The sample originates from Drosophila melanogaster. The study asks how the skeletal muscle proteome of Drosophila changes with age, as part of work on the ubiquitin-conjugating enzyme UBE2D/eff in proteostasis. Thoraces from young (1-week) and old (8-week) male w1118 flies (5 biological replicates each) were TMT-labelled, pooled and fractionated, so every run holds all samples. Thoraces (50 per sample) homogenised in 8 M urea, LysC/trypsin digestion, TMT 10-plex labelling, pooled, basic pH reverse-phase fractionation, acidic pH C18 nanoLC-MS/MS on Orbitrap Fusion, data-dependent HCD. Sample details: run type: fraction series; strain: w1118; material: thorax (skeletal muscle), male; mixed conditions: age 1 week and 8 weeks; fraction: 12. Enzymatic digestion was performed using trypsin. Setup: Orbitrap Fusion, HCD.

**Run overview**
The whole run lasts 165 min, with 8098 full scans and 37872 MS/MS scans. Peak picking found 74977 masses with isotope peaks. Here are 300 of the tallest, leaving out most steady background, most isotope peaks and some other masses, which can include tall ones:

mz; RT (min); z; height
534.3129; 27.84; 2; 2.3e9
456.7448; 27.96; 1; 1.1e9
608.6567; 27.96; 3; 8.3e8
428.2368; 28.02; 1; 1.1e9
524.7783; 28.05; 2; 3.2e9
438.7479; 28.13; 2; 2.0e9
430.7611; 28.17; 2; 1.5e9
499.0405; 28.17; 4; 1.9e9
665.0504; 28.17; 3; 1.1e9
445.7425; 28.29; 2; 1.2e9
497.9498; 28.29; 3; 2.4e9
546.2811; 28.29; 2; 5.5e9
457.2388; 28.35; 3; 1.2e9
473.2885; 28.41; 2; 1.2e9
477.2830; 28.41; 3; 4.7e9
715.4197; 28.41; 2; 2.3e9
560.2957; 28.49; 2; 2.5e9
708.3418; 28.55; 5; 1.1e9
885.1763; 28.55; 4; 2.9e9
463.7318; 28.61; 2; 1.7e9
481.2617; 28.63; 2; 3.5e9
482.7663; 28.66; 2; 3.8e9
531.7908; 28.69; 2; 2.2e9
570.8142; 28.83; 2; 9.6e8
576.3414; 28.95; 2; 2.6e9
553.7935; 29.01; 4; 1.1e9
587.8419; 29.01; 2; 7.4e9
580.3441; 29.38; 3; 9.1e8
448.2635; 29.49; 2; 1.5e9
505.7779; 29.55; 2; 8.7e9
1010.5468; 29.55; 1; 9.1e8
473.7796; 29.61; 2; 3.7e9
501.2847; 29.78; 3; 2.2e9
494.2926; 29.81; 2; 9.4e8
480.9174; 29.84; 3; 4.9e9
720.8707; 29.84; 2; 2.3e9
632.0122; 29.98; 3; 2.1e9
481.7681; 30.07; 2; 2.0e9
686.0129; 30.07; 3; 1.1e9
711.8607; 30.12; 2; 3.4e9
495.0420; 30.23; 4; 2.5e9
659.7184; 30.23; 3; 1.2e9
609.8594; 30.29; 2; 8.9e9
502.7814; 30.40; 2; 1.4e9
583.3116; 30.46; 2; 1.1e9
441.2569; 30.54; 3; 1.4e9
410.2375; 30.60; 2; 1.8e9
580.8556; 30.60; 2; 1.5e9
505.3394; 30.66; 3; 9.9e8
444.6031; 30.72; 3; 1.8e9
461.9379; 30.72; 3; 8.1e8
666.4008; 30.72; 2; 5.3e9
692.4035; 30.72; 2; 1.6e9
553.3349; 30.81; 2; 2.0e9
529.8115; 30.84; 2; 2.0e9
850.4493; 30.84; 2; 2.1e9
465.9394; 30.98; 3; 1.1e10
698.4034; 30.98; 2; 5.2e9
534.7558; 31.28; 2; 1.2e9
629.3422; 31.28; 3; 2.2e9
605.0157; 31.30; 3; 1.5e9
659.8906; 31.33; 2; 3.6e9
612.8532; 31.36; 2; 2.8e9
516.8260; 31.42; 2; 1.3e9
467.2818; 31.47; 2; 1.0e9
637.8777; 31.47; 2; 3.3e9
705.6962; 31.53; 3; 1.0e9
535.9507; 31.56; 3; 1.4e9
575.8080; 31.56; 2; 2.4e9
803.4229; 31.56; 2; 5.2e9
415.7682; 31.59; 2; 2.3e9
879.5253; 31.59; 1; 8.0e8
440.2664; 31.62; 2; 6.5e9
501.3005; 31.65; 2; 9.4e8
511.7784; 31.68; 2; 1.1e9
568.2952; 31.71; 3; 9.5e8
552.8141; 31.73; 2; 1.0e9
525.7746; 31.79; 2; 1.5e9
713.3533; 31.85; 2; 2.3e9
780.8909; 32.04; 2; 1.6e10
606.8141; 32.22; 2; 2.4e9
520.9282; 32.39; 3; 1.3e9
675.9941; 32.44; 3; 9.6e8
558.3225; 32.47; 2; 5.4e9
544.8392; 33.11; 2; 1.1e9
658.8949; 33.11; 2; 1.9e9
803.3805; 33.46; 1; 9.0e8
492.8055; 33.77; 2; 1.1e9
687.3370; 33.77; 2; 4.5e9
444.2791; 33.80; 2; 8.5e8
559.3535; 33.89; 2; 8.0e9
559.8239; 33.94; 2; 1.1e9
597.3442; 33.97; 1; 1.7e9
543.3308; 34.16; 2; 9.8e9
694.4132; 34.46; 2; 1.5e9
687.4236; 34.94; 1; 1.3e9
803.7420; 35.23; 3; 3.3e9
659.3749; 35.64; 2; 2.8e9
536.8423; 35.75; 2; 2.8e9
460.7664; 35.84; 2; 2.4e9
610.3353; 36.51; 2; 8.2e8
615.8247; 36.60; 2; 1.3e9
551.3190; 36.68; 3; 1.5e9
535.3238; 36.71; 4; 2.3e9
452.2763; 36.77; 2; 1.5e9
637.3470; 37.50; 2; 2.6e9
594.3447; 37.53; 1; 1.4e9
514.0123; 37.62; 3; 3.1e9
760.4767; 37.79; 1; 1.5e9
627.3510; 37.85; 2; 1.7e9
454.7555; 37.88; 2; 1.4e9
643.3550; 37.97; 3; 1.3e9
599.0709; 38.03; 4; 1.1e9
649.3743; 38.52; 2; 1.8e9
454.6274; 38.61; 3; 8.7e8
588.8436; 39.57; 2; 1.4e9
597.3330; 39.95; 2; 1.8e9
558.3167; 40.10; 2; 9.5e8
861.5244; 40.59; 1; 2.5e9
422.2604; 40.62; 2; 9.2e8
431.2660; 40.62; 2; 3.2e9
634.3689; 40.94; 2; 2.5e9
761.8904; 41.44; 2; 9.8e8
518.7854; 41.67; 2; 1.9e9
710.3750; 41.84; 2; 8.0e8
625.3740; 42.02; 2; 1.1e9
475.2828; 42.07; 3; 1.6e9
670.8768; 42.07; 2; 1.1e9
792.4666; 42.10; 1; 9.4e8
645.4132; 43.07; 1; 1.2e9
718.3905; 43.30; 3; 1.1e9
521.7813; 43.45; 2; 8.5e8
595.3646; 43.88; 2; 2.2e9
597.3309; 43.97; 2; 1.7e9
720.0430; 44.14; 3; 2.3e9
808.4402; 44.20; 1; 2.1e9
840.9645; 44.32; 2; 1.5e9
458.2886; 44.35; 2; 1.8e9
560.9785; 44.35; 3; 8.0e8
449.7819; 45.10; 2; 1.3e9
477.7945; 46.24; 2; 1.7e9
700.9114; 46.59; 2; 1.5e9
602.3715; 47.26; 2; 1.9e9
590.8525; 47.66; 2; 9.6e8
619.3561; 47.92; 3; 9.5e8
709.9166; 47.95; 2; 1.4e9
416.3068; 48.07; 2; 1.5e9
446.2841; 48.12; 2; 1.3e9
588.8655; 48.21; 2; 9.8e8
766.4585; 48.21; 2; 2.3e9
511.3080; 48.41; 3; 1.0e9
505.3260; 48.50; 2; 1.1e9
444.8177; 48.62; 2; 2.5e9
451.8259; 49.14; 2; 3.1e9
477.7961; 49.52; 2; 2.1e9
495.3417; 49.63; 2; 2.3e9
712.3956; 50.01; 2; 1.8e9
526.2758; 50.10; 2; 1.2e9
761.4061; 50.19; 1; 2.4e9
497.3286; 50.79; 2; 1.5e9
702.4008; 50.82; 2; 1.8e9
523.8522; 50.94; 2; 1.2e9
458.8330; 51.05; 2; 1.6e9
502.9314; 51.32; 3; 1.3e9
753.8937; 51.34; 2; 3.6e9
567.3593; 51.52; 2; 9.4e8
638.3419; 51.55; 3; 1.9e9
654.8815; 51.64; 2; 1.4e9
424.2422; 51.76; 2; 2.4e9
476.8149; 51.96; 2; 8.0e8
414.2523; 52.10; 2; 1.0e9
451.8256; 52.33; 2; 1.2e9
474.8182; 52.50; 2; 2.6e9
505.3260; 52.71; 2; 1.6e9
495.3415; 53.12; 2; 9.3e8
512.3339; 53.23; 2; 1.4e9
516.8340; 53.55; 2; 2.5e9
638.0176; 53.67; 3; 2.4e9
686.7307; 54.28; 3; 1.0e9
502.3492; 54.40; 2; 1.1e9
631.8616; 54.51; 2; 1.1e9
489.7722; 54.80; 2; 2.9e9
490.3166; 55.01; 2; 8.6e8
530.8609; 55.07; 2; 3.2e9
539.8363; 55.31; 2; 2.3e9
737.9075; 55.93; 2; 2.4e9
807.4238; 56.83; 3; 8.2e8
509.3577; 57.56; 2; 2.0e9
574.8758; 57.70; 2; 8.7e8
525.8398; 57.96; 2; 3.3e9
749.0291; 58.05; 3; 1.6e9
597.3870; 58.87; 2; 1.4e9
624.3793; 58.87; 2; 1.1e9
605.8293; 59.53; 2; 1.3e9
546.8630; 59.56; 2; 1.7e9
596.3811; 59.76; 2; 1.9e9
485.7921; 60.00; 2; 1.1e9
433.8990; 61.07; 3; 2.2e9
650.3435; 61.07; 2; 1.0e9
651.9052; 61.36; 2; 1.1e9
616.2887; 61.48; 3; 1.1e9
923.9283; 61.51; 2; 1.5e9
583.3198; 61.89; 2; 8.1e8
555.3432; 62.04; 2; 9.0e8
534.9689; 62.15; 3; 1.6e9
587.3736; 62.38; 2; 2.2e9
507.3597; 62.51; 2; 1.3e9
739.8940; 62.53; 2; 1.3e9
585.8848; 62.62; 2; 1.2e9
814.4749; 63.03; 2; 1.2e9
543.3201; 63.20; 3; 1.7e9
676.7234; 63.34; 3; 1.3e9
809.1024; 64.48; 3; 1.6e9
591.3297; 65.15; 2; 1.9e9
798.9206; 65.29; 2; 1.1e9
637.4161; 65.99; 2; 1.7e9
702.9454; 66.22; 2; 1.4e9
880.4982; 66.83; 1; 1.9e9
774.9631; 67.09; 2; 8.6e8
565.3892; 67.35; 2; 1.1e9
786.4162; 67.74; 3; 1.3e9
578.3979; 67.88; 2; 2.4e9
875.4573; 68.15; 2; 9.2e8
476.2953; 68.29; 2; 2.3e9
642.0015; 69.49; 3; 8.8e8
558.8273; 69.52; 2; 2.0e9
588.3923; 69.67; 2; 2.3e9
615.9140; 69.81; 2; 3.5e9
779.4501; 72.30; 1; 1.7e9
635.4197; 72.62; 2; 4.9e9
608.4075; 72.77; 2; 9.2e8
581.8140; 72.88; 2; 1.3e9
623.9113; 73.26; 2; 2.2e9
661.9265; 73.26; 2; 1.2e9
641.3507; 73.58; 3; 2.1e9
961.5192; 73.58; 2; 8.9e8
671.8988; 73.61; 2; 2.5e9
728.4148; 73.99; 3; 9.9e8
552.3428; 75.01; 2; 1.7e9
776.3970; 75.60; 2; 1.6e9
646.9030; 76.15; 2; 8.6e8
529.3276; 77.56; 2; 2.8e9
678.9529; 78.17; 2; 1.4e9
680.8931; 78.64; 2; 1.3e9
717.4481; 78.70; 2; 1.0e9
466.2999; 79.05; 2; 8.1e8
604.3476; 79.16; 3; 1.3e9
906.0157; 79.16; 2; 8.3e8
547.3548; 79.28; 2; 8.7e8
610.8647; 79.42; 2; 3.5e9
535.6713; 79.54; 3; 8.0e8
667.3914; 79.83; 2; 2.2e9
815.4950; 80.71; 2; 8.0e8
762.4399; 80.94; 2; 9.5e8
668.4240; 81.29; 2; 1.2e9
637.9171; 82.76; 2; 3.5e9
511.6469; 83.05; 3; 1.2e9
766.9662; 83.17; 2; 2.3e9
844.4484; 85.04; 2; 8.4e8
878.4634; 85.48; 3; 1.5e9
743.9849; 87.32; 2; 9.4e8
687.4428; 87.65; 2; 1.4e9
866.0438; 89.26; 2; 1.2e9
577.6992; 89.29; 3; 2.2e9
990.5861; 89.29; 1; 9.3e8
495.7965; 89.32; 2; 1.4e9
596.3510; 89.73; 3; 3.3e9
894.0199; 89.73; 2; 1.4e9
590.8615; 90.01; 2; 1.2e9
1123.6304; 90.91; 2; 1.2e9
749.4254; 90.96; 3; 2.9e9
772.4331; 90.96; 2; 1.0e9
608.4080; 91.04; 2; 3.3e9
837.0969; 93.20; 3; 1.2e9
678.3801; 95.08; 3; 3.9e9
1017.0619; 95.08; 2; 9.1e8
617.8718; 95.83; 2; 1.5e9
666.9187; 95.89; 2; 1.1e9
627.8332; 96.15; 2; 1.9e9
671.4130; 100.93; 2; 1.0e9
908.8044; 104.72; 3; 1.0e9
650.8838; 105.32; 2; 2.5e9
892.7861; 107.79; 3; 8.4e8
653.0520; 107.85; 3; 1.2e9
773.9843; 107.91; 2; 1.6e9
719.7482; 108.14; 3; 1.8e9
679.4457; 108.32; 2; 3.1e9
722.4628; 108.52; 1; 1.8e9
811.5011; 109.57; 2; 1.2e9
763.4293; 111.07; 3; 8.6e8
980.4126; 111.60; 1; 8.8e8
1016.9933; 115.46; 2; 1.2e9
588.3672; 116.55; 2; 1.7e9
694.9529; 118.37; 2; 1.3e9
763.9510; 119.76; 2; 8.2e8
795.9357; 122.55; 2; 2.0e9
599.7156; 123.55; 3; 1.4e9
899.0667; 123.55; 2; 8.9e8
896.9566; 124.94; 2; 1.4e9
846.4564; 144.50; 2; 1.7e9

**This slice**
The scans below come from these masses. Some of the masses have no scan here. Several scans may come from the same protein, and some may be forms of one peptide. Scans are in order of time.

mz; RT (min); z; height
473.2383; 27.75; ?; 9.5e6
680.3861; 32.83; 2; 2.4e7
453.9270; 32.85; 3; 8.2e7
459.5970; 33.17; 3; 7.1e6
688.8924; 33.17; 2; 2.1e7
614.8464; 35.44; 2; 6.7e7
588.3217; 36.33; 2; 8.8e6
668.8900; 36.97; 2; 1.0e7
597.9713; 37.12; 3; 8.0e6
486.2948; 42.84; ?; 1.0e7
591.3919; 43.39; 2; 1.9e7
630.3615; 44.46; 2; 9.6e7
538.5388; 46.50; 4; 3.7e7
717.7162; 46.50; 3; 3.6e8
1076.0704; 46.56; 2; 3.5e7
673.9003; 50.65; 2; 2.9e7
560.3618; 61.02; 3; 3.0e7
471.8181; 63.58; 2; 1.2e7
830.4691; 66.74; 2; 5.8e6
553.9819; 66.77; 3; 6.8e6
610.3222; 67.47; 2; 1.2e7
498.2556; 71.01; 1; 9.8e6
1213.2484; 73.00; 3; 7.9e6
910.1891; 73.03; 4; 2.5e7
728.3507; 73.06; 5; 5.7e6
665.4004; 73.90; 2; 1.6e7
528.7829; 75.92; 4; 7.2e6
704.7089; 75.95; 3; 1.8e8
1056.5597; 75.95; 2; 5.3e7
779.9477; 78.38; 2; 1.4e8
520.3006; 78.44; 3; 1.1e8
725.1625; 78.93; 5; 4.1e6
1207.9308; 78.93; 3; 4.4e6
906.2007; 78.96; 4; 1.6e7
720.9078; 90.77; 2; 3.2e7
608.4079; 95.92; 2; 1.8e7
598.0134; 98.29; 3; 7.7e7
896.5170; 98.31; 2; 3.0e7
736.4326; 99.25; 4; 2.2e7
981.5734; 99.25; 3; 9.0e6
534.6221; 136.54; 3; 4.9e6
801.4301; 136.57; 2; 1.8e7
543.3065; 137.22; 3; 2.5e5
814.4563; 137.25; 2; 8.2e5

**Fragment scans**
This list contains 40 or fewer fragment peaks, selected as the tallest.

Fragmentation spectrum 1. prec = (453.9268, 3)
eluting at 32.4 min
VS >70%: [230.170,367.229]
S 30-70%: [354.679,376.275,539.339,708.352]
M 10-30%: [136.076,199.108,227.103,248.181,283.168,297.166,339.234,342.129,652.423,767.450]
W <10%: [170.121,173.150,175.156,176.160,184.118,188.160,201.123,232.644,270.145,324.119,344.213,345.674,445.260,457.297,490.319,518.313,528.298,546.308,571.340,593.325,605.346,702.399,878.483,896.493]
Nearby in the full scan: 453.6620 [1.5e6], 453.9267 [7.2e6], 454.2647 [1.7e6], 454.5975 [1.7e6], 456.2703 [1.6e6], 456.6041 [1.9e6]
Identified fragments: 136.076: imm(Y), 184.118: b1++, 199.108: PE-CO internal, 227.103: PE internal, 230.170: intact tag, 232.644: b2++, 297.166: b3++, 324.119: PED-H2O internal, 339.234: a1, 342.129: PED internal, 345.674: b4-H2O++, 354.679: b4++, 367.229: b1, 376.275: y1, 539.339: y2, 593.325: b3, 652.423: y3, 708.352: b4, 767.450: y4, 878.483: y5-H2O, 896.493: y5
Candidate: (+229.16)-HPEDLYK(+229.16)
How sure: firm
Runners-up: none found

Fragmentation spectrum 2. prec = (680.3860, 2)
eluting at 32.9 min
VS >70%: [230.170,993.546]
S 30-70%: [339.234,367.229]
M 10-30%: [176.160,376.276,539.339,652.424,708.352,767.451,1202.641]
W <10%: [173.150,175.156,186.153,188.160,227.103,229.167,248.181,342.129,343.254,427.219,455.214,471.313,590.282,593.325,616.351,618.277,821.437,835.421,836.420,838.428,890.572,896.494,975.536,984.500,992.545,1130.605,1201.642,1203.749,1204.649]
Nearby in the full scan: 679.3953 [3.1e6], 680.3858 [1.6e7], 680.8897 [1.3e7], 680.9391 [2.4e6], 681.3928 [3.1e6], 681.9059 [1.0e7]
Same neutral mass as scan 1, in a different charge state. Recurring here: scan 1's b1, b3, b4, y1, y2, y3, y4 and y5.
Identified fragments: 227.103: PE internal, 230.170: intact tag, 339.234: a1, 342.129: PED internal, 367.229: b1, 376.276: y1, 455.214: PEDL internal, 539.339: y2, 593.325: b3, 618.277: PEDLY internal, 652.424: y3, 708.352: b4, 767.451: y4, 821.437: b5, 896.494: y5, 975.536: y6-H2O, 984.500: b6, 993.546: y6
Candidate: (+229.16)-HPEDLYK(+229.16)
How sure: firm
Runners-up: none found

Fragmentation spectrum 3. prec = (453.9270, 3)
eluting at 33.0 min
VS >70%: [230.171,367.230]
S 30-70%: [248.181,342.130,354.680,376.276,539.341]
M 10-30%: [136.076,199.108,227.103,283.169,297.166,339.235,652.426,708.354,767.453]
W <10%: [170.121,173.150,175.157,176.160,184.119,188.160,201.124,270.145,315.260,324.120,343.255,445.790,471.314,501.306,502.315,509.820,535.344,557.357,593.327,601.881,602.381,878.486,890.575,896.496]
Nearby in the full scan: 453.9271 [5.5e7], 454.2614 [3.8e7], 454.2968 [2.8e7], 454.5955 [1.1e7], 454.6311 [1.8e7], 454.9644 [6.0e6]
The same precursor as scan 1. The peaks in common include scan 1's b3++, b4, b4++, y1, y2, y3, y4 and y5.
Identified fragments: 136.076: imm(Y), 184.119: b1++, 199.108: PE-CO internal, 227.103: PE internal, 230.171: intact tag, 297.166: b3++, 324.120: PED-H2O internal, 339.235: a1, 342.130: PED internal, 354.680: b4++, 367.230: b1, 376.276: y1, 539.341: y2, 593.327: b3, 652.426: y3, 708.354: b4, 767.453: y4, 878.486: y5-H2O, 896.496: y5
Candidate: (+229.16)-HPEDLYK(+229.16)
How sure: firm
Runners-up: none found

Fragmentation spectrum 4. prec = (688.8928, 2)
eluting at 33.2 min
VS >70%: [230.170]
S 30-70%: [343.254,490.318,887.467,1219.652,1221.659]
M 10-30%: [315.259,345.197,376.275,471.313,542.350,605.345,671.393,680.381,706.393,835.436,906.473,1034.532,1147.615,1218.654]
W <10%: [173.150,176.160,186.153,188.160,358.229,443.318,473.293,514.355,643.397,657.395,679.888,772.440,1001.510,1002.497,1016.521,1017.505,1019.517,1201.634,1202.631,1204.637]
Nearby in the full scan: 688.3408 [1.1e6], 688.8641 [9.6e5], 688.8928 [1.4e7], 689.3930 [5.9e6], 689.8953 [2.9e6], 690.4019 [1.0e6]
Identified fragments: 230.170: intact tag, 315.259: a1, 343.254: b1, 376.275: y1, 443.318: a2, 471.313: b2, 473.293: y2-NH3, 490.318: y2, 514.355: a3, 542.350: b3, 605.345: y3, 643.397: a4, 671.393: b4, 679.888: parent-H2O++, 680.381: parent-NH3++, 706.393: y4, 772.440: b5, 835.436: y5, 887.467: b6, 906.473: y6, 1001.510: b7, 1016.521: y7-H2O, 1017.505: y7-NH3, 1034.532: y7
Candidate: (+229.16)-LQAETDNK(+229.16)
How sure: firm
Runners-up: none found

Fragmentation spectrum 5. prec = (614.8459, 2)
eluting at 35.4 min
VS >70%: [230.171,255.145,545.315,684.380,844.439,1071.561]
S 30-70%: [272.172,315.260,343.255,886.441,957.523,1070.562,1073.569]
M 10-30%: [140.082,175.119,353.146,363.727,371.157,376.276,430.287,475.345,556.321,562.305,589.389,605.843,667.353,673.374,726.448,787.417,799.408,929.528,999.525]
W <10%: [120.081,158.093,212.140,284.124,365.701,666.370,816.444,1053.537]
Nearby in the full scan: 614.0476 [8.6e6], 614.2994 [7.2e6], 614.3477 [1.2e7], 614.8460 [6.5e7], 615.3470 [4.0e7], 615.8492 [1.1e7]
Identified fragments: 158.093: y1-NH3, 175.119: y1, 230.171: intact tag, 255.145: y2-NH3, 272.172: y2, 315.260: a1, 343.255: b1, 430.287: b2, 545.315: b3, 556.321: y6, 605.843: parent-H2O++, 667.353: y7-NH3, 673.374: b4, 684.380: y7, 787.417: b6, 799.408: y8, 816.444: a7, 844.439: b7, 886.441: y9, 929.528: a8, 957.523: b8
Candidate: (+229.16)-ISDQGGGIPR
How sure: firm
Runners-up: none found

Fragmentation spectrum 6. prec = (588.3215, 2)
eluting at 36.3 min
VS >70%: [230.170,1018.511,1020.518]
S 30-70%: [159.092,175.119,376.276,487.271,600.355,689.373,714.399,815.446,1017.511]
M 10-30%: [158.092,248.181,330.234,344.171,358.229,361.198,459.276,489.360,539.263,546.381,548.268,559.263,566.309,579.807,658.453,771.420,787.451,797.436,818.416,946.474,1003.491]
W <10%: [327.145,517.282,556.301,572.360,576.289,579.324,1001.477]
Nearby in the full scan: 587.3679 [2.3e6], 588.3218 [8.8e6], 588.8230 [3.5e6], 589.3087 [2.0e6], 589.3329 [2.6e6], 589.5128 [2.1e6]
Identified fragments: 158.092: y1-NH3, 159.092: imm(W), 175.119: y1, 230.170: intact tag, 330.234: a1, 344.171: y2-NH3, 358.229: b1, 361.198: y2, 459.276: a2, 487.271: b2, 559.263: y4-NH3, 572.360: a3, 576.289: y4, 579.807: parent-NH3++, 600.355: b3, 689.373: y5, 714.399: b4, 787.451: a5, 797.436: b5-H2O, 815.446: b5, 818.416: y6
Candidate: (+229.16)-QEINTWR
How sure: firm
Runners-up: none found

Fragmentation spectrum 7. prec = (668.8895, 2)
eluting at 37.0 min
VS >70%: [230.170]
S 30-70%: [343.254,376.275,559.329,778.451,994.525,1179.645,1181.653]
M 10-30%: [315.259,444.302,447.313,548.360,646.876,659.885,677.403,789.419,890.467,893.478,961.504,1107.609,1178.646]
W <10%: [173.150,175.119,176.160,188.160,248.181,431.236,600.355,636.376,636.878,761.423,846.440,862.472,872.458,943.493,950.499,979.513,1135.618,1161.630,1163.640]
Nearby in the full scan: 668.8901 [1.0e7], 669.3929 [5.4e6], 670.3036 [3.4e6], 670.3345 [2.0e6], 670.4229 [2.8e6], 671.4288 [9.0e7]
Identified fragments: 230.170: intact tag, 315.259: a1, 343.254: b1, 376.275: y1, 444.302: b2, 447.313: y2, 548.360: y3, 559.329: b3, 659.885: parent-H2O++, 677.403: y4, 761.423: y5-NH3, 778.451: y5, 789.419: b5, 862.472: a6, 872.458: b6-H2O, 890.467: b6, 893.478: y6, 943.493: b7-H2O, 961.504: b7, 994.525: y7
Candidate: (+229.16)-LTDTETAK(+229.16)
How sure: firm
Runners-up: none found

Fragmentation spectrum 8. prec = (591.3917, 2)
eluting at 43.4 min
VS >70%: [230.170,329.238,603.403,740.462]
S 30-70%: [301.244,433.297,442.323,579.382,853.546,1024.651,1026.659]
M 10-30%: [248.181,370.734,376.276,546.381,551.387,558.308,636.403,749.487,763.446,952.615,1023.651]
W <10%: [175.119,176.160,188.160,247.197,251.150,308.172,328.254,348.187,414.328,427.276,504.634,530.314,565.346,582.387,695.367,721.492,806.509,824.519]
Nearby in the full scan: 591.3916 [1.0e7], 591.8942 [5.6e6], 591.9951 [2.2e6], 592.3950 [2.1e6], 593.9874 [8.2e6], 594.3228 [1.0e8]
Identified fragments: 230.170: intact tag, 251.150: LH internal, 301.244: a1, 308.172: LHG internal, 329.238: b1, 370.734: y5++, 376.276: y1, 414.328: a2, 427.276: y6++, 433.297: y2, 442.323: b2, 546.381: y3, 551.387: a3, 579.382: b3, 582.387: parent-H2O++, 603.403: y4, 636.403: b4, 721.492: a5, 740.462: y5, 749.487: b5, 806.509: b6, 853.546: y6
Candidate: (+229.16)-VLHGIGK(+229.16)
How sure: firm
Runners-up: none found

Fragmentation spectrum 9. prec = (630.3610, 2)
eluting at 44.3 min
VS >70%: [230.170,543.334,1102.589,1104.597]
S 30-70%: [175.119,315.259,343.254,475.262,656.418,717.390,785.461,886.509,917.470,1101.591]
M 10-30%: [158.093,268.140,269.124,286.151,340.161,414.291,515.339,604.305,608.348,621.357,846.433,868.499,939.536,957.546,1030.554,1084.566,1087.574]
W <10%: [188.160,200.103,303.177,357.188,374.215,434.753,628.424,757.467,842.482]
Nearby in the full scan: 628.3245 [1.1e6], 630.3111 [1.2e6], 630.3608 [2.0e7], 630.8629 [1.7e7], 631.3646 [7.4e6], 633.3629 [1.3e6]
Identified fragments: 158.093: y1-NH3, 175.119: y1, 200.103: AQ internal, 230.170: intact tag, 286.151: y2-NH3, 303.177: y2, 315.259: a1, 343.254: b1, 357.188: y3-NH3, 374.215: y3, 414.291: b2, 475.262: y4, 515.339: a3, 543.334: b3, 604.305: y5, 621.357: parent-H2O++, 628.424: a4, 656.418: b4, 717.390: y6, 757.467: a5, 785.461: b5, 846.433: y7, 868.499: b6-H2O, 886.509: b6, 917.470: y8, 939.536: b7-H2O, 957.546: b7
Candidate: (+229.16)-LAEIETAQR
How sure: firm
Runners-up: none found

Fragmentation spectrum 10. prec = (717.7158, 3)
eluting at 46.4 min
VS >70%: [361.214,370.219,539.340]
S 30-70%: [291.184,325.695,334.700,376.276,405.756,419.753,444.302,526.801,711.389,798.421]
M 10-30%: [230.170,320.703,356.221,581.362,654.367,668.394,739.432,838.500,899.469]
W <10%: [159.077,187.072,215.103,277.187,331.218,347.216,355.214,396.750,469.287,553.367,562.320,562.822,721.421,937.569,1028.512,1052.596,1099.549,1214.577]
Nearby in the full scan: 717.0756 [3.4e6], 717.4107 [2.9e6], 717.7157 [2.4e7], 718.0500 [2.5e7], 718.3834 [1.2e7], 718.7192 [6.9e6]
Identified fragments: 159.077: SA internal, 187.072: DA internal, 215.103: VD internal, 230.170: intact tag, 291.184: b3++, 325.695: b4-H2O++, 331.218: b1, 334.700: b4++, 361.214: b5-H2O++, 370.219: b5++, 376.276: y1, 419.753: b6++, 444.302: b2, 469.287: b7++, 526.801: b8++, 539.340: y2, 553.367: a3, 562.320: b9++, 562.822: b9++ M+1, 581.362: b3, 654.367: y3, 668.394: b4, 711.389: y4, 721.421: b5-H2O, 739.432: b5, 798.421: y5, 838.500: b6, 899.469: y6, 937.569: b7, 1028.512: y7, 1052.596: b8, 1099.549: y8, 1214.577: y9
Candidate: (+229.16)-TLHSAVVDAETSGDYK(+229.16)
How sure: firm
Runners-up: none found

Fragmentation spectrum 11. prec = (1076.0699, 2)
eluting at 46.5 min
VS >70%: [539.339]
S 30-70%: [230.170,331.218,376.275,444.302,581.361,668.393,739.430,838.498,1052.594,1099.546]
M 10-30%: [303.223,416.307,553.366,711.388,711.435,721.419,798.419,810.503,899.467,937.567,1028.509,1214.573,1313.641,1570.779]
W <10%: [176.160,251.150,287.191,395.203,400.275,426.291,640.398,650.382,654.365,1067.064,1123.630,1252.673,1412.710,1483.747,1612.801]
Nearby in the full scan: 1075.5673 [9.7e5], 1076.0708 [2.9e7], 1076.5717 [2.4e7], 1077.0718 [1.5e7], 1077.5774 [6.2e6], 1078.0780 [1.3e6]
Same neutral mass as scan 10, at another charge and at about the same time. The peaks in common include scan 10's y2, y3, y4, y5, y6, y7, y8 and y9.
Identified fragments: 230.170: intact tag, 251.150: LH internal, 303.223: a1, 331.218: b1, 376.275: y1, 395.203: HSAV internal, 416.307: a2, 426.291: b2-H2O, 444.302: b2, 539.339: y2, 553.366: a3, 581.361: b3, 640.398: a4, 650.382: b4-H2O, 654.365: y3, 668.393: b4, 711.388: y4, 711.435: a5, 721.419: b5-H2O, 739.430: b5, 798.419: y5, 810.503: a6, 838.498: b6, 899.467: y6, 937.567: b7, 1028.509: y7, 1052.594: b8, 1067.064: parent-H2O++, 1099.546: y8, 1123.630: b9, 1214.573: y9, 1252.673: b10, 1313.641: y10, 1412.710: y11, 1483.747: y12, 1570.779: y13, 1612.801: b14
Candidate: (+229.16)-TLHSAVVDAETSGDYK(+229.16)
How sure: firm
Runners-up: none found

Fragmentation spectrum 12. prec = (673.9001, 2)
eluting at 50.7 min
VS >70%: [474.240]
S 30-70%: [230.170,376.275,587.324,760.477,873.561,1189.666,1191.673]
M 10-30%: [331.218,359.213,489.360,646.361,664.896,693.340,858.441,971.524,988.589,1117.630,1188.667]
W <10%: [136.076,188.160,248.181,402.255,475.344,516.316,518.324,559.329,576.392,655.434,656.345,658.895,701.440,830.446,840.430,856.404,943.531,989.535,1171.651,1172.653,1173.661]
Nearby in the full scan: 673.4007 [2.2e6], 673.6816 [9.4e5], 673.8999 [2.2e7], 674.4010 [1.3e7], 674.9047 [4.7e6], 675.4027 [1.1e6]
Identified fragments: 230.170: intact tag, 331.218: a1, 359.213: b1, 376.275: y1, 474.240: b2, 489.360: y2, 559.329: a3, 576.392: y3, 587.324: b3, 655.434: y4-H2O, 656.345: b4-H2O, 664.896: parent-H2O++, 760.477: y5, 830.446: a6, 840.430: b6-H2O, 858.441: b6, 873.561: y6, 943.531: a7, 971.524: b7, 988.589: y7
Candidate: (+229.16)-EDLSPSLK(+229.16)
How sure: firm
Runners-up: none found

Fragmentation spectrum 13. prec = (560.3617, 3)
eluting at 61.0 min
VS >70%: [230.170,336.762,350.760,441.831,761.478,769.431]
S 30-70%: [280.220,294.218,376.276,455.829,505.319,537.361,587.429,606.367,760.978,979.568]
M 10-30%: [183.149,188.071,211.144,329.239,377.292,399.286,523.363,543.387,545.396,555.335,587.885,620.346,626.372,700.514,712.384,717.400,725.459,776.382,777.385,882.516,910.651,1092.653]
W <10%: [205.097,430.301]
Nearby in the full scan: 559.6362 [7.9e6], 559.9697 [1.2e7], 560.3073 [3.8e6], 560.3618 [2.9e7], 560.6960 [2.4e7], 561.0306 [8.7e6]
Identified fragments: 183.149: LP-CO internal, 211.144: LP internal, 230.170: intact tag, 294.218: b1++, 350.760: b2++, 376.276: y1, 399.286: b3++, 455.829: b4++, 505.319: y2, 537.361: b5++, 587.429: b1, 587.885: b6++, 606.367: y3, 700.514: b2, 769.431: y4, 882.516: y5, 910.651: b4, 979.568: y6, 1092.653: y7
Candidate: (+229.16)-K(+229.16)LPIYTEK(+229.16)
How sure: firm
Runners-up: none found

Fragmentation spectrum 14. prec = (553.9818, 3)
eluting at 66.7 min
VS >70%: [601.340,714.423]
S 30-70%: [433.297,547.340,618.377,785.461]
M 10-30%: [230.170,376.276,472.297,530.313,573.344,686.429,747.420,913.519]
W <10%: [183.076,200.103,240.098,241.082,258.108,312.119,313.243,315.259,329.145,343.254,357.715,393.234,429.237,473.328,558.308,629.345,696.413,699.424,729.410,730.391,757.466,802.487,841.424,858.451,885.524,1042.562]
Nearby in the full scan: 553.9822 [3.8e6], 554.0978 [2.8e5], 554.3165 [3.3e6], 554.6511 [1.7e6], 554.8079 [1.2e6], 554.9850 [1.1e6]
Identified fragments: 200.103: AQ internal, 230.170: intact tag, 240.098: QE-H2O internal, 258.108: QE internal, 315.259: a1, 329.145: AQE internal, 343.254: b1, 376.276: y1, 429.237: y6-H2O++, 433.297: y2, 472.297: b2, 547.340: y3, 573.344: a3, 601.340: b3, 618.377: y4, 686.429: a4, 696.413: b4-H2O, 714.423: b4, 729.410: y5-H2O, 730.391: y5-NH3, 747.420: y5, 757.466: a5, 785.461: b5, 858.451: y6-NH3, 885.524: a6, 913.519: b6, 1042.562: b7
Candidate: (+229.16)-LEELAQEANGK(+229.16)
How sure: firm
Runners-up: none found

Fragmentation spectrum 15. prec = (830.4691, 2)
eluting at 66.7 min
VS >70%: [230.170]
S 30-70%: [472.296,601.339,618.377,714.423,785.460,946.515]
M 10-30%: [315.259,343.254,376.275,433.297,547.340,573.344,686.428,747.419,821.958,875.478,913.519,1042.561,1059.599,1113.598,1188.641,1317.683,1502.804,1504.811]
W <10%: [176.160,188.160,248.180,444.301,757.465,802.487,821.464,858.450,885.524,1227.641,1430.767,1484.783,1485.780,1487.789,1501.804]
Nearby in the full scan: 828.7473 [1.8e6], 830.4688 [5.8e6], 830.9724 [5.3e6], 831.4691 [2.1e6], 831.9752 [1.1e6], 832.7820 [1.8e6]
The same neutral mass as scan 14, at another charge and at about the same time. The peaks in common include that scan's b5, b6, b7, y1, y2, y3, y4 and y5.
Identified fragments: 230.170: intact tag, 315.259: a1, 343.254: b1, 376.275: y1, 433.297: y2, 444.301: a2, 472.296: b2, 547.340: y3, 573.344: a3, 601.339: b3, 618.377: y4, 686.428: a4, 714.423: b4, 747.419: y5, 757.465: a5, 785.460: b5, 821.464: parent-H2O++, 821.958: parent-NH3++, 858.450: y6-NH3, 875.478: y6, 885.524: a6, 913.519: b6, 946.515: y7, 1042.561: b7, 1059.599: y8, 1113.598: b8, 1188.641: y9, 1227.641: b9, 1317.683: y10
Candidate: (+229.16)-LEELAQEANGK(+229.16)
How sure: firm
Runners-up: none found

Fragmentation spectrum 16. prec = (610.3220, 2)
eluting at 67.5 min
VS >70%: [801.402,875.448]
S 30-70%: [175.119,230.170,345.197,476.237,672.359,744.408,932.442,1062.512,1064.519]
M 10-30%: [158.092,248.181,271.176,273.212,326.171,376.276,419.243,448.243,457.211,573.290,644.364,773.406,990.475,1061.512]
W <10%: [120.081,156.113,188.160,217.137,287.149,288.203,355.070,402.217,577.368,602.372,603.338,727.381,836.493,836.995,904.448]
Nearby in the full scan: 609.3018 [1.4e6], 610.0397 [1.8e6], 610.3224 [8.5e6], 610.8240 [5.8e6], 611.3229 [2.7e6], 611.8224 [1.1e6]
Identified fragments: 158.092: y1-NH3, 175.119: y1, 230.170: intact tag, 271.176: y2-NH3, 288.203: y2, 326.171: PVE internal, 345.197: b1, 402.217: y3-NH3, 419.243: y3, 448.243: a2, 457.211: MPVE internal, 476.237: b2, 573.290: b3, 644.364: a4, 672.359: b4, 727.381: y6-NH3, 744.408: y6, 773.406: a5, 801.402: b5, 875.448: y7, 904.448: a6, 932.442: b6
Candidate: (+229.16)-DMPVEMLR
How sure: firm
Runners-up: none found

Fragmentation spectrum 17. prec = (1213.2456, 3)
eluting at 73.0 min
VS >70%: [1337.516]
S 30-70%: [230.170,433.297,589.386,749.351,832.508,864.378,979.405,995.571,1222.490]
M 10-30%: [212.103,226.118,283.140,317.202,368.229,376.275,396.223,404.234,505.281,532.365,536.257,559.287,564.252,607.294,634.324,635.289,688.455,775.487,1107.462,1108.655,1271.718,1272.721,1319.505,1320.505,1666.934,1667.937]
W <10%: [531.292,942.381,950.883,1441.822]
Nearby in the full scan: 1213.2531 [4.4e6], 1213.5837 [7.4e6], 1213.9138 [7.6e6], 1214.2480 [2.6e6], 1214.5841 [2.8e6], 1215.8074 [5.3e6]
Identified fragments: 212.103: PN internal, 226.118: PQ internal, 230.170: intact tag, 283.140: PNA internal, 317.202: b1, 376.275: y1, 396.223: PQGL internal, 404.234: b2, 433.297: y2, 505.281: b3, 532.365: y3, 559.287: PQGLY internal, 564.252: PNAGSH internal, 589.386: y4, 634.324: b4, 688.455: y5, 749.351: b5, 775.487: y6, 832.508: y7, 864.378: b6, 950.883: b16++, 979.405: b7, 995.571: y8, 1107.462: b8, 1108.655: y9, 1222.490: b9, 1271.718: y10, 1272.721: y10 M+1, 1319.505: b10-H2O, 1320.505: b10-H2O M+1, 1337.516: b10, 1441.822: y12, 1666.934: y14, 1667.937: y14 M+1
Candidate: (+229.16)-SSTEDDDQDDPNAGSHAPQGLYLYGSVGVGK(+229.16)
How sure: firm
Runners-up: none found

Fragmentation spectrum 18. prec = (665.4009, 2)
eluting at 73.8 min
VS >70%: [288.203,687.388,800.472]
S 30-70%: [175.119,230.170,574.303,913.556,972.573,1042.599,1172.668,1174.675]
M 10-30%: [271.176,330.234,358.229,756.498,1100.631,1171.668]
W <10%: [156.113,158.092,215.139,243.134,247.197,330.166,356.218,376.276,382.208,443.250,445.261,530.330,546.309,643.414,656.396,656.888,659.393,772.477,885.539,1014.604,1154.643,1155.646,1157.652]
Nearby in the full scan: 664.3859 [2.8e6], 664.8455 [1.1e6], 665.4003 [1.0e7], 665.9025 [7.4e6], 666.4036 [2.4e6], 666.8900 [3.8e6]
Identified fragments: 158.092: y1-NH3, 175.119: y1, 215.139: EI-CO internal, 230.170: intact tag, 243.134: EI internal, 271.176: y2-NH3, 288.203: y2, 330.166: SEI internal, 330.234: a1, 356.218: EII internal, 358.229: b1, 443.250: SEII internal, 445.261: b2, 530.330: y4, 546.309: a3, 574.303: b3, 643.414: y5, 656.396: parent-H2O++, 656.888: parent-NH3++, 659.393: a4, 687.388: b4, 756.498: y6, 772.477: a5, 800.472: b5, 885.539: y7, 913.556: b6, 972.573: y8, 1014.604: a7, 1042.599: b7
Candidate: (+229.16)-QSEIILEIR
How sure: firm
Runners-up: none found

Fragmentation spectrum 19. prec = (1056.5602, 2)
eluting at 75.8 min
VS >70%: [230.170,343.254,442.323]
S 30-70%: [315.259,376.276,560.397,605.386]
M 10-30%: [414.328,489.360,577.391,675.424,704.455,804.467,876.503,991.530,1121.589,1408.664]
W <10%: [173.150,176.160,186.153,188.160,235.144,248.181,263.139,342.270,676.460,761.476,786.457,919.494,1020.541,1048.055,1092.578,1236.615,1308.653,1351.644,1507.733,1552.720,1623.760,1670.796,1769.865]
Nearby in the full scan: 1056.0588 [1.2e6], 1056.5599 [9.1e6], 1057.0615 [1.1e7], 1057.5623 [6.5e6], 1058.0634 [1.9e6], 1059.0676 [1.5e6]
Identified fragments: 230.170: intact tag, 235.144: VY-CO internal, 263.139: VY internal, 315.259: a1, 343.254: b1, 376.276: y1, 414.328: a2, 442.323: b2, 489.360: y2, 560.397: y3, 577.391: a3, 605.386: b3, 675.424: y4, 676.460: a4, 704.455: b4, 761.476: b5, 786.457: y5-H2O, 804.467: y5, 876.503: b6, 919.494: y6, 991.530: b7, 1020.541: y7, 1048.055: parent-NH3++, 1092.578: b8, 1121.589: y8, 1236.615: y9, 1308.653: b10, 1351.644: y10, 1408.664: y11, 1507.733: y12, 1552.720: b12, 1623.760: b13, 1670.796: y13, 1769.865: y14
Candidate: (+229.16)-IVYVGDDTTDEDAIK(+229.16)
How sure: firm
Runners-up: none found

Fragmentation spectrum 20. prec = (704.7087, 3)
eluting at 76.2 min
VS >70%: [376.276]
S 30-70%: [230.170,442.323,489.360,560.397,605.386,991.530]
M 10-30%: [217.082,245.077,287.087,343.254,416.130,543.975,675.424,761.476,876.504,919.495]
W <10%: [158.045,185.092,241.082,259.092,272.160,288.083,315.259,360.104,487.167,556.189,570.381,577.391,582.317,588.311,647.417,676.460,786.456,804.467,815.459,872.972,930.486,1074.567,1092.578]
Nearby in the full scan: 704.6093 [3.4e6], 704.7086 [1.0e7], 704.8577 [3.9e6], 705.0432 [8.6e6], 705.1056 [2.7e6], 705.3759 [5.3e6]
The same neutral mass as scan 19, at another charge and at about the same time. Recurring here: scan 19's b7, b8, y1, y2, y3, y4, y5 and y6.
Identified fragments: 217.082: DT internal, 230.170: intact tag, 245.077: DE internal, 288.083: GDD internal, 315.259: a1, 343.254: b1, 360.104: DED internal, 376.276: y1, 442.323: b2, 489.360: y2, 560.397: y3, 577.391: a3, 605.386: b3, 675.424: y4, 761.476: b5, 786.456: y5-H2O, 804.467: y5, 876.504: b6, 919.495: y6, 991.530: b7, 1074.567: b8-H2O, 1092.578: b8
Candidate: (+229.16)-IVYVGDDTTDEDAIK(+229.16)
How sure: firm
Runners-up: none found

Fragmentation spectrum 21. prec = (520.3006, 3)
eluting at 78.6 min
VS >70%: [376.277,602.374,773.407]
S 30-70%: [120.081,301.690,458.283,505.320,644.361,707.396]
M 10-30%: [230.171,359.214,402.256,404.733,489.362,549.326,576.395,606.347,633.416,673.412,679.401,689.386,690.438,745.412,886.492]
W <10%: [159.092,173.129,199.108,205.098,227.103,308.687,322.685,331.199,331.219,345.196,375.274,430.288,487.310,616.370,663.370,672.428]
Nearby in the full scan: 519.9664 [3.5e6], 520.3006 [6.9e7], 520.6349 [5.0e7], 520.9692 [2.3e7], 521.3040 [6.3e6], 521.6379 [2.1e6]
Identified fragments: 159.092: imm(W), 199.108: PE-CO internal, 227.103: PE internal, 230.171: intact tag, 301.690: y3++, 331.219: a1, 359.214: b1, 376.277: y1, 430.288: a2, 458.283: b2, 487.310: y2-H2O, 505.320: y2, 602.374: y3, 616.370: a3, 644.361: b3, 673.412: y4, 745.412: a4, 773.407: b4, 886.492: b5
Candidate: (+229.16)-EVWEIAPEK(+229.16)
How sure: firm
Runners-up: none found

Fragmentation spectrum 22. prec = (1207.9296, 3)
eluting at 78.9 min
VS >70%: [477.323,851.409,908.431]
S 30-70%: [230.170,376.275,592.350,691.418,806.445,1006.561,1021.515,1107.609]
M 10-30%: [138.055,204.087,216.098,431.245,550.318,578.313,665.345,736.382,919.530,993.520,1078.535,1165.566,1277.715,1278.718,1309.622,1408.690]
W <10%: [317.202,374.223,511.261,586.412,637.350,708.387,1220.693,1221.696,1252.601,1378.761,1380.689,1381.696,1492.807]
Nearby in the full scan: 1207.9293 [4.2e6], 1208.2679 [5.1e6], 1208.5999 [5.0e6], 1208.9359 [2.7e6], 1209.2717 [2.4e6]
Identified fragments: 216.098: NT internal, 230.170: intact tag, 317.202: b1, 374.223: b2, 376.275: y1, 431.245: b3, 477.323: y2, 550.318: a4, 578.313: b4, 592.350: y3, 637.350: a5, 665.345: b5, 691.418: y4, 708.387: a6, 736.382: b6, 806.445: y5, 851.409: b7, 908.431: b8, 919.530: y6, 993.520: a9, 1006.561: y7, 1021.515: b9, 1078.535: b10, 1107.609: y8, 1165.566: b11, 1220.693: y9, 1221.696: y9 M+1, 1252.601: b12, 1277.715: y10, 1278.718: y10 M+1, 1309.622: b13, 1378.761: y11, 1380.689: a14, 1381.696: a14 M+1, 1408.690: b14, 1492.807: y12
Candidate: (+229.16)-SGGFSADGIGSSGVSSSSGASSANTGITSIDVDTK(+229.16)
How sure: firm
Runners-up: none found

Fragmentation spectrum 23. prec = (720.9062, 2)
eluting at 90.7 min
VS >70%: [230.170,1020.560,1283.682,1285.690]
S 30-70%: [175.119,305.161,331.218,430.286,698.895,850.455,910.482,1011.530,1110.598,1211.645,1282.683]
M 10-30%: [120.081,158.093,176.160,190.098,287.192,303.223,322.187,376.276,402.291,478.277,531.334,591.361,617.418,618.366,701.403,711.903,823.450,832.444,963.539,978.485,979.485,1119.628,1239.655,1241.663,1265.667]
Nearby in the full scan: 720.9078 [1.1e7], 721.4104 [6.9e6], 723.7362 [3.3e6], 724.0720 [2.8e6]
Identified fragments: 120.081: imm(F), 158.093: y1-NH3, 175.119: y1, 230.170: intact tag, 303.223: a1, 305.161: y2-NH3, 322.187: y2, 331.218: b1, 402.291: a2, 430.286: b2, 478.277: y4, 531.334: b3, 591.361: y5, 618.366: b4, 701.403: b5-H2O, 711.903: parent-H2O++, 823.450: y7, 832.444: b6-H2O, 850.455: b6, 910.482: y8, 963.539: b7, 1011.530: y9, 1020.560: b8, 1110.598: y10, 1119.628: b9
Candidate: (+229.16)-TVTSTMLGVFR
How sure: firm
Runners-up: none found

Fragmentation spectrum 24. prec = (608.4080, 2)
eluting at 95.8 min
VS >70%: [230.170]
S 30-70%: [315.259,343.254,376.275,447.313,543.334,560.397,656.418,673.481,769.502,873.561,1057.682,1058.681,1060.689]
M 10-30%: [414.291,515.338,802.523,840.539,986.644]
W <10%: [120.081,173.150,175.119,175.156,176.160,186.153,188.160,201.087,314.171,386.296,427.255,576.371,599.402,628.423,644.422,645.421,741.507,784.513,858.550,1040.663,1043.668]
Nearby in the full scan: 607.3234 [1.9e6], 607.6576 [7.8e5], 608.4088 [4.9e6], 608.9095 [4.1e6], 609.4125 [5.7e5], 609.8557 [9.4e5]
Identified fragments: 201.087: AE internal, 230.170: intact tag, 314.171: AEL internal, 315.259: a1, 343.254: b1, 376.275: y1, 386.296: a2, 414.291: b2, 427.255: AELL internal, 447.313: y2, 515.338: a3, 543.334: b3, 560.397: y3, 599.402: parent-H2O++, 628.423: a4, 656.418: b4, 673.481: y4, 741.507: a5, 769.502: b5, 784.513: y5-H2O, 802.523: y5, 840.539: b6, 873.561: y6
Candidate: (+229.16)-LAELLAK(+229.16)
How sure: fair
Runners-up: (+229.16)-LAEILAK(+229.16) (speculative)
Mass alone cannot separate the I and L versions.

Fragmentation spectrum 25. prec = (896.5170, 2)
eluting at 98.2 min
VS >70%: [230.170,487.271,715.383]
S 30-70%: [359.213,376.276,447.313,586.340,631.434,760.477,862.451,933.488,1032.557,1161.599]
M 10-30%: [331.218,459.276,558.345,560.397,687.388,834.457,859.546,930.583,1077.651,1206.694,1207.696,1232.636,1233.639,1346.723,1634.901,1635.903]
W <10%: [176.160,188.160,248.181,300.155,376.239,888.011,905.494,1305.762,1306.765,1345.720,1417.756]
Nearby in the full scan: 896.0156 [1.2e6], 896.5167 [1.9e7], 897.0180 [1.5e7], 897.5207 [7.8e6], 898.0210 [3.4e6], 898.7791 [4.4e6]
Identified fragments: 230.170: intact tag, 300.155: AVE internal, 331.218: a1, 359.213: b1, 376.276: y1, 447.313: y2, 459.276: a2, 487.271: b2, 558.345: a3, 560.397: y3, 586.340: b3, 631.434: y4, 687.388: a4, 715.383: b4, 760.477: y5, 834.457: a5, 859.546: y6, 862.451: b5, 888.011: parent-NH3++, 905.494: a6, 930.583: y7, 933.488: b6, 1032.557: b7, 1077.651: y8, 1161.599: b8, 1206.694: y9, 1207.696: y9 M+1, 1232.636: b9, 1233.639: b9 M+1, 1305.762: y10, 1306.765: y10 M+1, 1345.720: b10, 1346.723: b10 M+1
Candidate: (+229.16)-EQVEFAVEAIAK(+229.16)
How sure: firm
Runners-up: none found

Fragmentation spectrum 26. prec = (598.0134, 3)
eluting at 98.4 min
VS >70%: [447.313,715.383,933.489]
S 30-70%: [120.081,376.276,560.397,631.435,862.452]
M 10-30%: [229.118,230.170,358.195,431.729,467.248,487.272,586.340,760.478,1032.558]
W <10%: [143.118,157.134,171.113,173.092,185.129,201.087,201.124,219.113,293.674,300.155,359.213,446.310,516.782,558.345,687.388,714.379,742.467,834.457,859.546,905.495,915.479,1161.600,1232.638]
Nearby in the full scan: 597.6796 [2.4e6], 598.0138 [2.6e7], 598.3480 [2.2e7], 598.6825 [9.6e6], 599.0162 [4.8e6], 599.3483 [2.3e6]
Same neutral mass as scan 25, at another charge and at about the same time. The peaks in common include that scan's b8, b9, y1, y2, y3, y4, y5 and y6.
Identified fragments: 120.081: imm(F), 143.118: AV-CO internal, 157.134: AI-CO internal, 171.113: AV internal, 173.092: EA-CO internal, 185.129: AI internal, 201.087: EA internal, 201.124: VE-CO internal, 219.113: FA internal, 229.118: VE internal, 230.170: intact tag, 300.155: AVE internal, 359.213: b1, 376.276: y1, 447.313: y2, 487.272: b2, 558.345: a3, 560.397: y3, 586.340: b3, 631.435: y4, 687.388: a4, 715.383: b4, 742.467: y5-H2O, 760.478: y5, 834.457: a5, 859.546: y6, 862.452: b5, 905.495: a6, 915.479: b6-H2O, 933.489: b6, 1032.558: b7, 1161.600: b8, 1232.638: b9
Candidate: (+229.16)-EQVEFAVEAIAK(+229.16)
How sure: firm
Runners-up: none found

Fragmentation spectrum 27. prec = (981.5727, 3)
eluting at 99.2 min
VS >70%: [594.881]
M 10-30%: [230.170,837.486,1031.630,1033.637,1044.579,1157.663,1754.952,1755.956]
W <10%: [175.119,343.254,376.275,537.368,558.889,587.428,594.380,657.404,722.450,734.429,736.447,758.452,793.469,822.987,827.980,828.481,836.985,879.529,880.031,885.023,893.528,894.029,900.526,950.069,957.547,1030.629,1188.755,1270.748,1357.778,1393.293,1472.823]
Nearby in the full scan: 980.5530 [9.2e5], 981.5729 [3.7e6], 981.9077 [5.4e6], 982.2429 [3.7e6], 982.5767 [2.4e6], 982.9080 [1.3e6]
Identified fragments: 175.119: y1, 230.170: intact tag, 537.368: b3++, 587.428: b1, 594.881: b4++, 657.404: y7, 736.447: b6++, 758.452: y8, 793.469: b7++, 827.980: b8-H2O++, 828.481: b8-H2O++ M+1, 836.985: b8++, 837.486: b8++ M+1, 893.528: b9++, 894.029: b9++ M+1, 900.526: y10, 950.069: b10++, 957.547: y11, 1044.579: y12, 1157.663: y13, 1188.755: b4, 1270.748: y14, 1357.778: y15, 1754.952: y18, 1755.956: y18 M+1
Candidate: (+229.16)-K(+229.16)K(+229.16)EDPWNSIISGAATGGILAAR
How sure: firm
Runners-up: none found

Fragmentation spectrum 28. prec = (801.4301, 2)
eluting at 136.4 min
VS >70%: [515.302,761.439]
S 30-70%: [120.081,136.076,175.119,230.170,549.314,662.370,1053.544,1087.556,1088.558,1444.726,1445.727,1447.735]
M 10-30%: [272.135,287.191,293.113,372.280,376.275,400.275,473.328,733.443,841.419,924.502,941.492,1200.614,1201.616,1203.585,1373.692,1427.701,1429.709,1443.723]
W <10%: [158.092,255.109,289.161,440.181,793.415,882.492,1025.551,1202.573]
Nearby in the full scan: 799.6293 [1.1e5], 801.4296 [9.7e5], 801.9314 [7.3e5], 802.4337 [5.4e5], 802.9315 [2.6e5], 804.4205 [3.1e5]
Identified fragments: 120.081: imm(F), 136.076: imm(Y), 158.092: y1-NH3, 175.119: y1, 230.170: intact tag, 272.135: y2-NH3, 287.191: b1, 289.161: y2, 293.113: YE internal, 372.280: a2, 400.275: b2, 440.181: YEF internal, 515.302: b3, 549.314: y4, 662.370: b4, 733.443: a5, 761.439: b5, 841.419: y6, 924.502: b6, 1025.551: a7, 1053.544: b7, 1087.556: y8, 1088.558: y8 M+1, 1200.614: b8, 1201.616: b8 M+1, 1202.573: y9
Candidate: (+229.16)-GLDFVYEFLNR
How sure: firm
Runners-up: none found

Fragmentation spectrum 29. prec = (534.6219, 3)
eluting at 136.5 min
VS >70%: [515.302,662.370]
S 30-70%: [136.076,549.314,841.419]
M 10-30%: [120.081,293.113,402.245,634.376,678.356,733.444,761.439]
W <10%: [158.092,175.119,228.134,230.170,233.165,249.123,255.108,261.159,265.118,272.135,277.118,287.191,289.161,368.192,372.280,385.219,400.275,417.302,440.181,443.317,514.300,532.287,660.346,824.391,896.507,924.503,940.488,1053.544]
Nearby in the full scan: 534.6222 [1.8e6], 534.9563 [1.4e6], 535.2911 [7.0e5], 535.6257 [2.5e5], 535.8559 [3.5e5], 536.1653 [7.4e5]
The same neutral mass as scan 28, at another charge and at about the same time. Shared peaks include scan 28's b4, b5, b6, b7, y1, y2, y4 and y6.
Identified fragments: 120.081: imm(F), 136.076: imm(Y), 158.092: y1-NH3, 175.119: y1, 228.134: LN internal, 230.170: intact tag, 233.165: FL-CO internal, 249.123: EF-CO internal, 261.159: FL internal, 265.118: YE-CO internal, 272.135: y2-NH3, 277.118: EF internal, 287.191: b1, 289.161: y2, 293.113: YE internal, 372.280: a2, 385.219: y3-NH3, 400.275: b2, 402.245: y3, 440.181: YEF internal, 515.302: b3, 532.287: y4-NH3, 549.314: y4, 634.376: a4, 660.346: y5-H2O, 662.370: b4, 678.356: y5, 733.444: a5, 761.439: b5, 824.391: y6-NH3, 841.419: y6, 896.507: a6, 924.503: b6, 940.488: y7, 1053.544: b7
Candidate: (+229.16)-GLDFVYEFLNR
How sure: firm
Runners-up: none found

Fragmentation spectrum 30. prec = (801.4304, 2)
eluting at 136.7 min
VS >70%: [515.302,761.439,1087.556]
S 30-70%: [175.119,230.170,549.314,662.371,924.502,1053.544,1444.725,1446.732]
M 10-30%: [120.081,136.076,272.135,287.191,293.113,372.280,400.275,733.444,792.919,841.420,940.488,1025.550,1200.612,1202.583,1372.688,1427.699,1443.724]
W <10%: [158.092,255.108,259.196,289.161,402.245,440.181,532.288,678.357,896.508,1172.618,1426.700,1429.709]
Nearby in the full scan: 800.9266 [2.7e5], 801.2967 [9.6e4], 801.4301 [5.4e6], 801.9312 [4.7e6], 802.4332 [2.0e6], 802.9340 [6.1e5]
Same precursor as scan 28 and at about the same time. The peaks in common include that scan's b7, b8, y1, y2, y4, y6, y8 and y9.
Identified fragments: 120.081: imm(F), 136.076: imm(Y), 158.092: y1-NH3, 175.119: y1, 230.170: intact tag, 259.196: a1, 272.135: y2-NH3, 287.191: b1, 289.161: y2, 293.113: YE internal, 372.280: a2, 400.275: b2, 402.245: y3, 440.181: YEF internal, 515.302: b3, 532.288: y4-NH3, 549.314: y4, 662.371: b4, 678.357: y5, 733.444: a5, 761.439: b5, 792.919: parent-NH3++, 841.420: y6, 896.508: a6, 924.502: b6, 940.488: y7, 1025.550: a7, 1053.544: b7, 1087.556: y8, 1172.618: a8, 1200.612: b8, 1202.583: y9
Candidate: (+229.16)-GLDFVYEFLNR
How sure: firm
Runners-up: none found

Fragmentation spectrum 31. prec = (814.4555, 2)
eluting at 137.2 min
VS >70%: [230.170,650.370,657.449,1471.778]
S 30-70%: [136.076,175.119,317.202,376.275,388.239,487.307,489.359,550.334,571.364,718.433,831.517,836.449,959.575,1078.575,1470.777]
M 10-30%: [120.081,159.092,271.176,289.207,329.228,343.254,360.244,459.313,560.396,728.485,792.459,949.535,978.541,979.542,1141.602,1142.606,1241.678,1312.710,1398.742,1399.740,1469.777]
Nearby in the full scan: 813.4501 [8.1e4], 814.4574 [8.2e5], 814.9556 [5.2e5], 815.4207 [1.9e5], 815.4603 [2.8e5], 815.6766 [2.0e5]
Identified fragments: 136.076: imm(Y), 159.092: imm(W), 175.119: y1, 230.170: intact tag, 271.176: y2-NH3, 289.207: a1, 317.202: b1, 360.244: a2, 388.239: b2, 459.313: a3, 487.307: b3, 550.334: y4, 650.370: b4, 792.459: y6, 836.449: b5, 949.535: b6, 978.541: y7, 979.542: y7 M+1, 1078.575: b7, 1141.602: y8, 1142.606: y8 M+1
Candidate: (+229.16)-SAVYWIEYVIR
How sure: firm
Runners-up: none found

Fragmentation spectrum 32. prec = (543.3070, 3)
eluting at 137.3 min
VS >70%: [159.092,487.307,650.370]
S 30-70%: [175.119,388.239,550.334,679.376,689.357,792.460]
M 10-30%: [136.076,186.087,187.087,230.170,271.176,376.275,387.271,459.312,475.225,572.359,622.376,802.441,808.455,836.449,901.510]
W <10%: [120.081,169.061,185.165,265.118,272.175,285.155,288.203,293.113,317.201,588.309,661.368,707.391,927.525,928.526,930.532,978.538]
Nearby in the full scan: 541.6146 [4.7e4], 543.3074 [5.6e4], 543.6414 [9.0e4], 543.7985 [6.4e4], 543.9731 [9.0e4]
The same neutral mass as scan 31, in a different charge state and at about the same time. Shared peaks include scan 31's b2, b3, b4, b5, y1, y4, y6 and y7.
Identified fragments: 136.076: imm(Y), 159.092: imm(W), 175.119: y1, 230.170: intact tag, 265.118: EY-CO internal, 271.176: y2-NH3, 288.203: y2, 293.113: EY internal, 317.201: b1, 387.271: y3, 388.239: b2, 459.312: a3, 487.307: b3, 550.334: y4, 622.376: a4, 650.370: b4, 661.368: y5-H2O, 679.376: y5, 792.460: y6, 808.455: a5, 836.449: b5, 978.538: y7
Candidate: (+229.16)-SAVYWIEYVIR
How sure: firm
Runners-up: none found

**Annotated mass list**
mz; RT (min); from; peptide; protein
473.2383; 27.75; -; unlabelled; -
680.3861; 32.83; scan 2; (+229.16)-HPEDLYK(+229.16); LD23856p (Q7K4T8)
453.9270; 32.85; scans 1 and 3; (+229.16)-HPEDLYK(+229.16); LD23856p (Q7K4T8)
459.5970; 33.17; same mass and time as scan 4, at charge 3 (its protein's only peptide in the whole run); (+229.16)-LQAETDNK(+229.16); Ccdc6 (rests on one peptide)
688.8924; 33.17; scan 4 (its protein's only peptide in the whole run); (+229.16)-LQAETDNK(+229.16); Ccdc6 (rests on one peptide)
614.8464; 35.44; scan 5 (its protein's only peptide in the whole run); (+229.16)-ISDQGGGIPR; Pdk (rests on one peptide)
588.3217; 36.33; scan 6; (+229.16)-QEINTWR; Nup107
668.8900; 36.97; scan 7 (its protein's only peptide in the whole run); (+229.16)-LTDTETAK(+229.16); DAT (rests on one peptide)
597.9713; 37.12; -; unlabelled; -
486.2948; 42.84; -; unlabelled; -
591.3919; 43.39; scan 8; (+229.16)-VLHGIGK(+229.16); Tppl
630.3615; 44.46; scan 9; (+229.16)-LAEIETAQR; zip
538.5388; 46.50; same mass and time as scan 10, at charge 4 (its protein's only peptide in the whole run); (+229.16)-TLHSAVVDAETSGDYK(+229.16); AnxB10 (rests on one peptide)
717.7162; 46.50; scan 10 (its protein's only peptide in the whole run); (+229.16)-TLHSAVVDAETSGDYK(+229.16); AnxB10 (rests on one peptide)
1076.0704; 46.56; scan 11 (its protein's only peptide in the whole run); (+229.16)-TLHSAVVDAETSGDYK(+229.16); AnxB10 (rests on one peptide)
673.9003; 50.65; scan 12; (+229.16)-EDLSPSLK(+229.16); ORF
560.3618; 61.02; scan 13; (+229.16)-K(+229.16)LPIYTEK(+229.16); zip
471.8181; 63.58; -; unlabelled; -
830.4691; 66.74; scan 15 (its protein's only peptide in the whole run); (+229.16)-LEELAQEANGK(+229.16); mmy (rests on one peptide)
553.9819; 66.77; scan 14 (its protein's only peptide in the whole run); (+229.16)-LEELAQEANGK(+229.16); mmy (rests on one peptide)
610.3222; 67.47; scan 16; (+229.16)-DMPVEMLR; UDP-glucuronosyltransferase (Q4V5F2)
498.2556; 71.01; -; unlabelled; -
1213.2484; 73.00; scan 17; (+229.16)-SSTEDDDQDDPNAGSHAPQGLYLYGSVGVGK(+229.16); LD23856p (Q7K4T8)
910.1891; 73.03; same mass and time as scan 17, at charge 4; (+229.16)-SSTEDDDQDDPNAGSHAPQGLYLYGSVGVGK(+229.16); LD23856p (Q7K4T8)
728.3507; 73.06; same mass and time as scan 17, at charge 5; (+229.16)-SSTEDDDQDDPNAGSHAPQGLYLYGSVGVGK(+229.16); LD23856p (Q7K4T8)
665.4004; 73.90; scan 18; (+229.16)-QSEIILEIR; ORF
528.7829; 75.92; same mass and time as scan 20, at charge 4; (+229.16)-IVYVGDDTTDEDAIK(+229.16); Tppl
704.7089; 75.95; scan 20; (+229.16)-IVYVGDDTTDEDAIK(+229.16); Tppl
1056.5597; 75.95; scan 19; (+229.16)-IVYVGDDTTDEDAIK(+229.16); Tppl
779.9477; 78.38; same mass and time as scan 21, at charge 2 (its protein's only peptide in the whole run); (+229.16)-EVWEIAPEK(+229.16); Etf-QO (rests on one peptide)
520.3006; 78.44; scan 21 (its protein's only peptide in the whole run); (+229.16)-EVWEIAPEK(+229.16); Etf-QO (rests on one peptide)
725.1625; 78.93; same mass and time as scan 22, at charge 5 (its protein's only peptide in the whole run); (+229.16)-SGGFSADGIGSSGVSSSSGASSANTGITSIDVDTK(+229.16); deltaCOP (rests on one peptide)
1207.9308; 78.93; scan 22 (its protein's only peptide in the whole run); (+229.16)-SGGFSADGIGSSGVSSSSGASSANTGITSIDVDTK(+229.16); deltaCOP (rests on one peptide)
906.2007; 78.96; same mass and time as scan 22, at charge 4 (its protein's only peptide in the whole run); (+229.16)-SGGFSADGIGSSGVSSSSGASSANTGITSIDVDTK(+229.16); deltaCOP (rests on one peptide)
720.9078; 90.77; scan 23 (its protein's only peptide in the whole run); (+229.16)-TVTSTMLGVFR; Pu (rests on one peptide)
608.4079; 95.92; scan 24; (+229.16)-LAELLAK(+229.16) (I or L uncertain); Nup107 (or a close relative)
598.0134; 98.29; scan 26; (+229.16)-EQVEFAVEAIAK(+229.16); zip
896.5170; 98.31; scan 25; (+229.16)-EQVEFAVEAIAK(+229.16); zip
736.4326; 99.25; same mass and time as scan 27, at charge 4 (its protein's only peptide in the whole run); (+229.16)-K(+229.16)K(+229.16)EDPWNSIISGAATGGILAAR; MIP28909p (E8NH43) (rests on one peptide)
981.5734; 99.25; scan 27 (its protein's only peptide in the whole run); (+229.16)-K(+229.16)K(+229.16)EDPWNSIISGAATGGILAAR; MIP28909p (E8NH43) (rests on one peptide)
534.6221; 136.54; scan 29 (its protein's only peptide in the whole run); (+229.16)-GLDFVYEFLNR; FI03861p (C4IXZ9) (rests on one peptide)
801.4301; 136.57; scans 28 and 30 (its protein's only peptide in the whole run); (+229.16)-GLDFVYEFLNR; FI03861p (C4IXZ9) (rests on one peptide)
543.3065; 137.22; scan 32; (+229.16)-SAVYWIEYVIR; UDP-glucuronosyltransferase (Q4V5F2)
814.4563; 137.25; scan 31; (+229.16)-SAVYWIEYVIR; UDP-glucuronosyltransferase (Q4V5F2)

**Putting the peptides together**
- Scans 1, 2, 3 and 17: 2 peptides of LD23856p (FBgn 33734, Q7K4T8). These scans cover residues 90-120 and 229-235 of its 458 residues.
- Scans 6 and 24: 2 peptides of Nuclear pore complex protein Nup107 (Nup107, Q9V466). These scans cover residues 126-132 and 817-823 of its 845 residues. 1 of the peptides could also come from a close relative.
- Scans 8, 19 and 20: 2 peptides of Trehalose 6-phosphate phosphatase (Tppl, Q9VM18). These scans cover residues 214-235 of its 276 residues.
- Scans 9, 13, 25 and 26: 3 peptides of Myosin heavy chain, non-muscle (zip, Q99323). These scans cover residues 177-184, 507-518 and 1885-1893 of its 2057 residues.
- Scans 12 and 18: 2 peptides of ORF (ORF, Q8I7Q1). These scans cover residues 13-21 and 261-268 of its 2360 residues.
- Scans 16, 31 and 32: 2 peptides of UDP-glucuronosyltransferase (CG15661, Q4V5F2). These scans cover residues 317-324 and 461-471 of its 530 residues.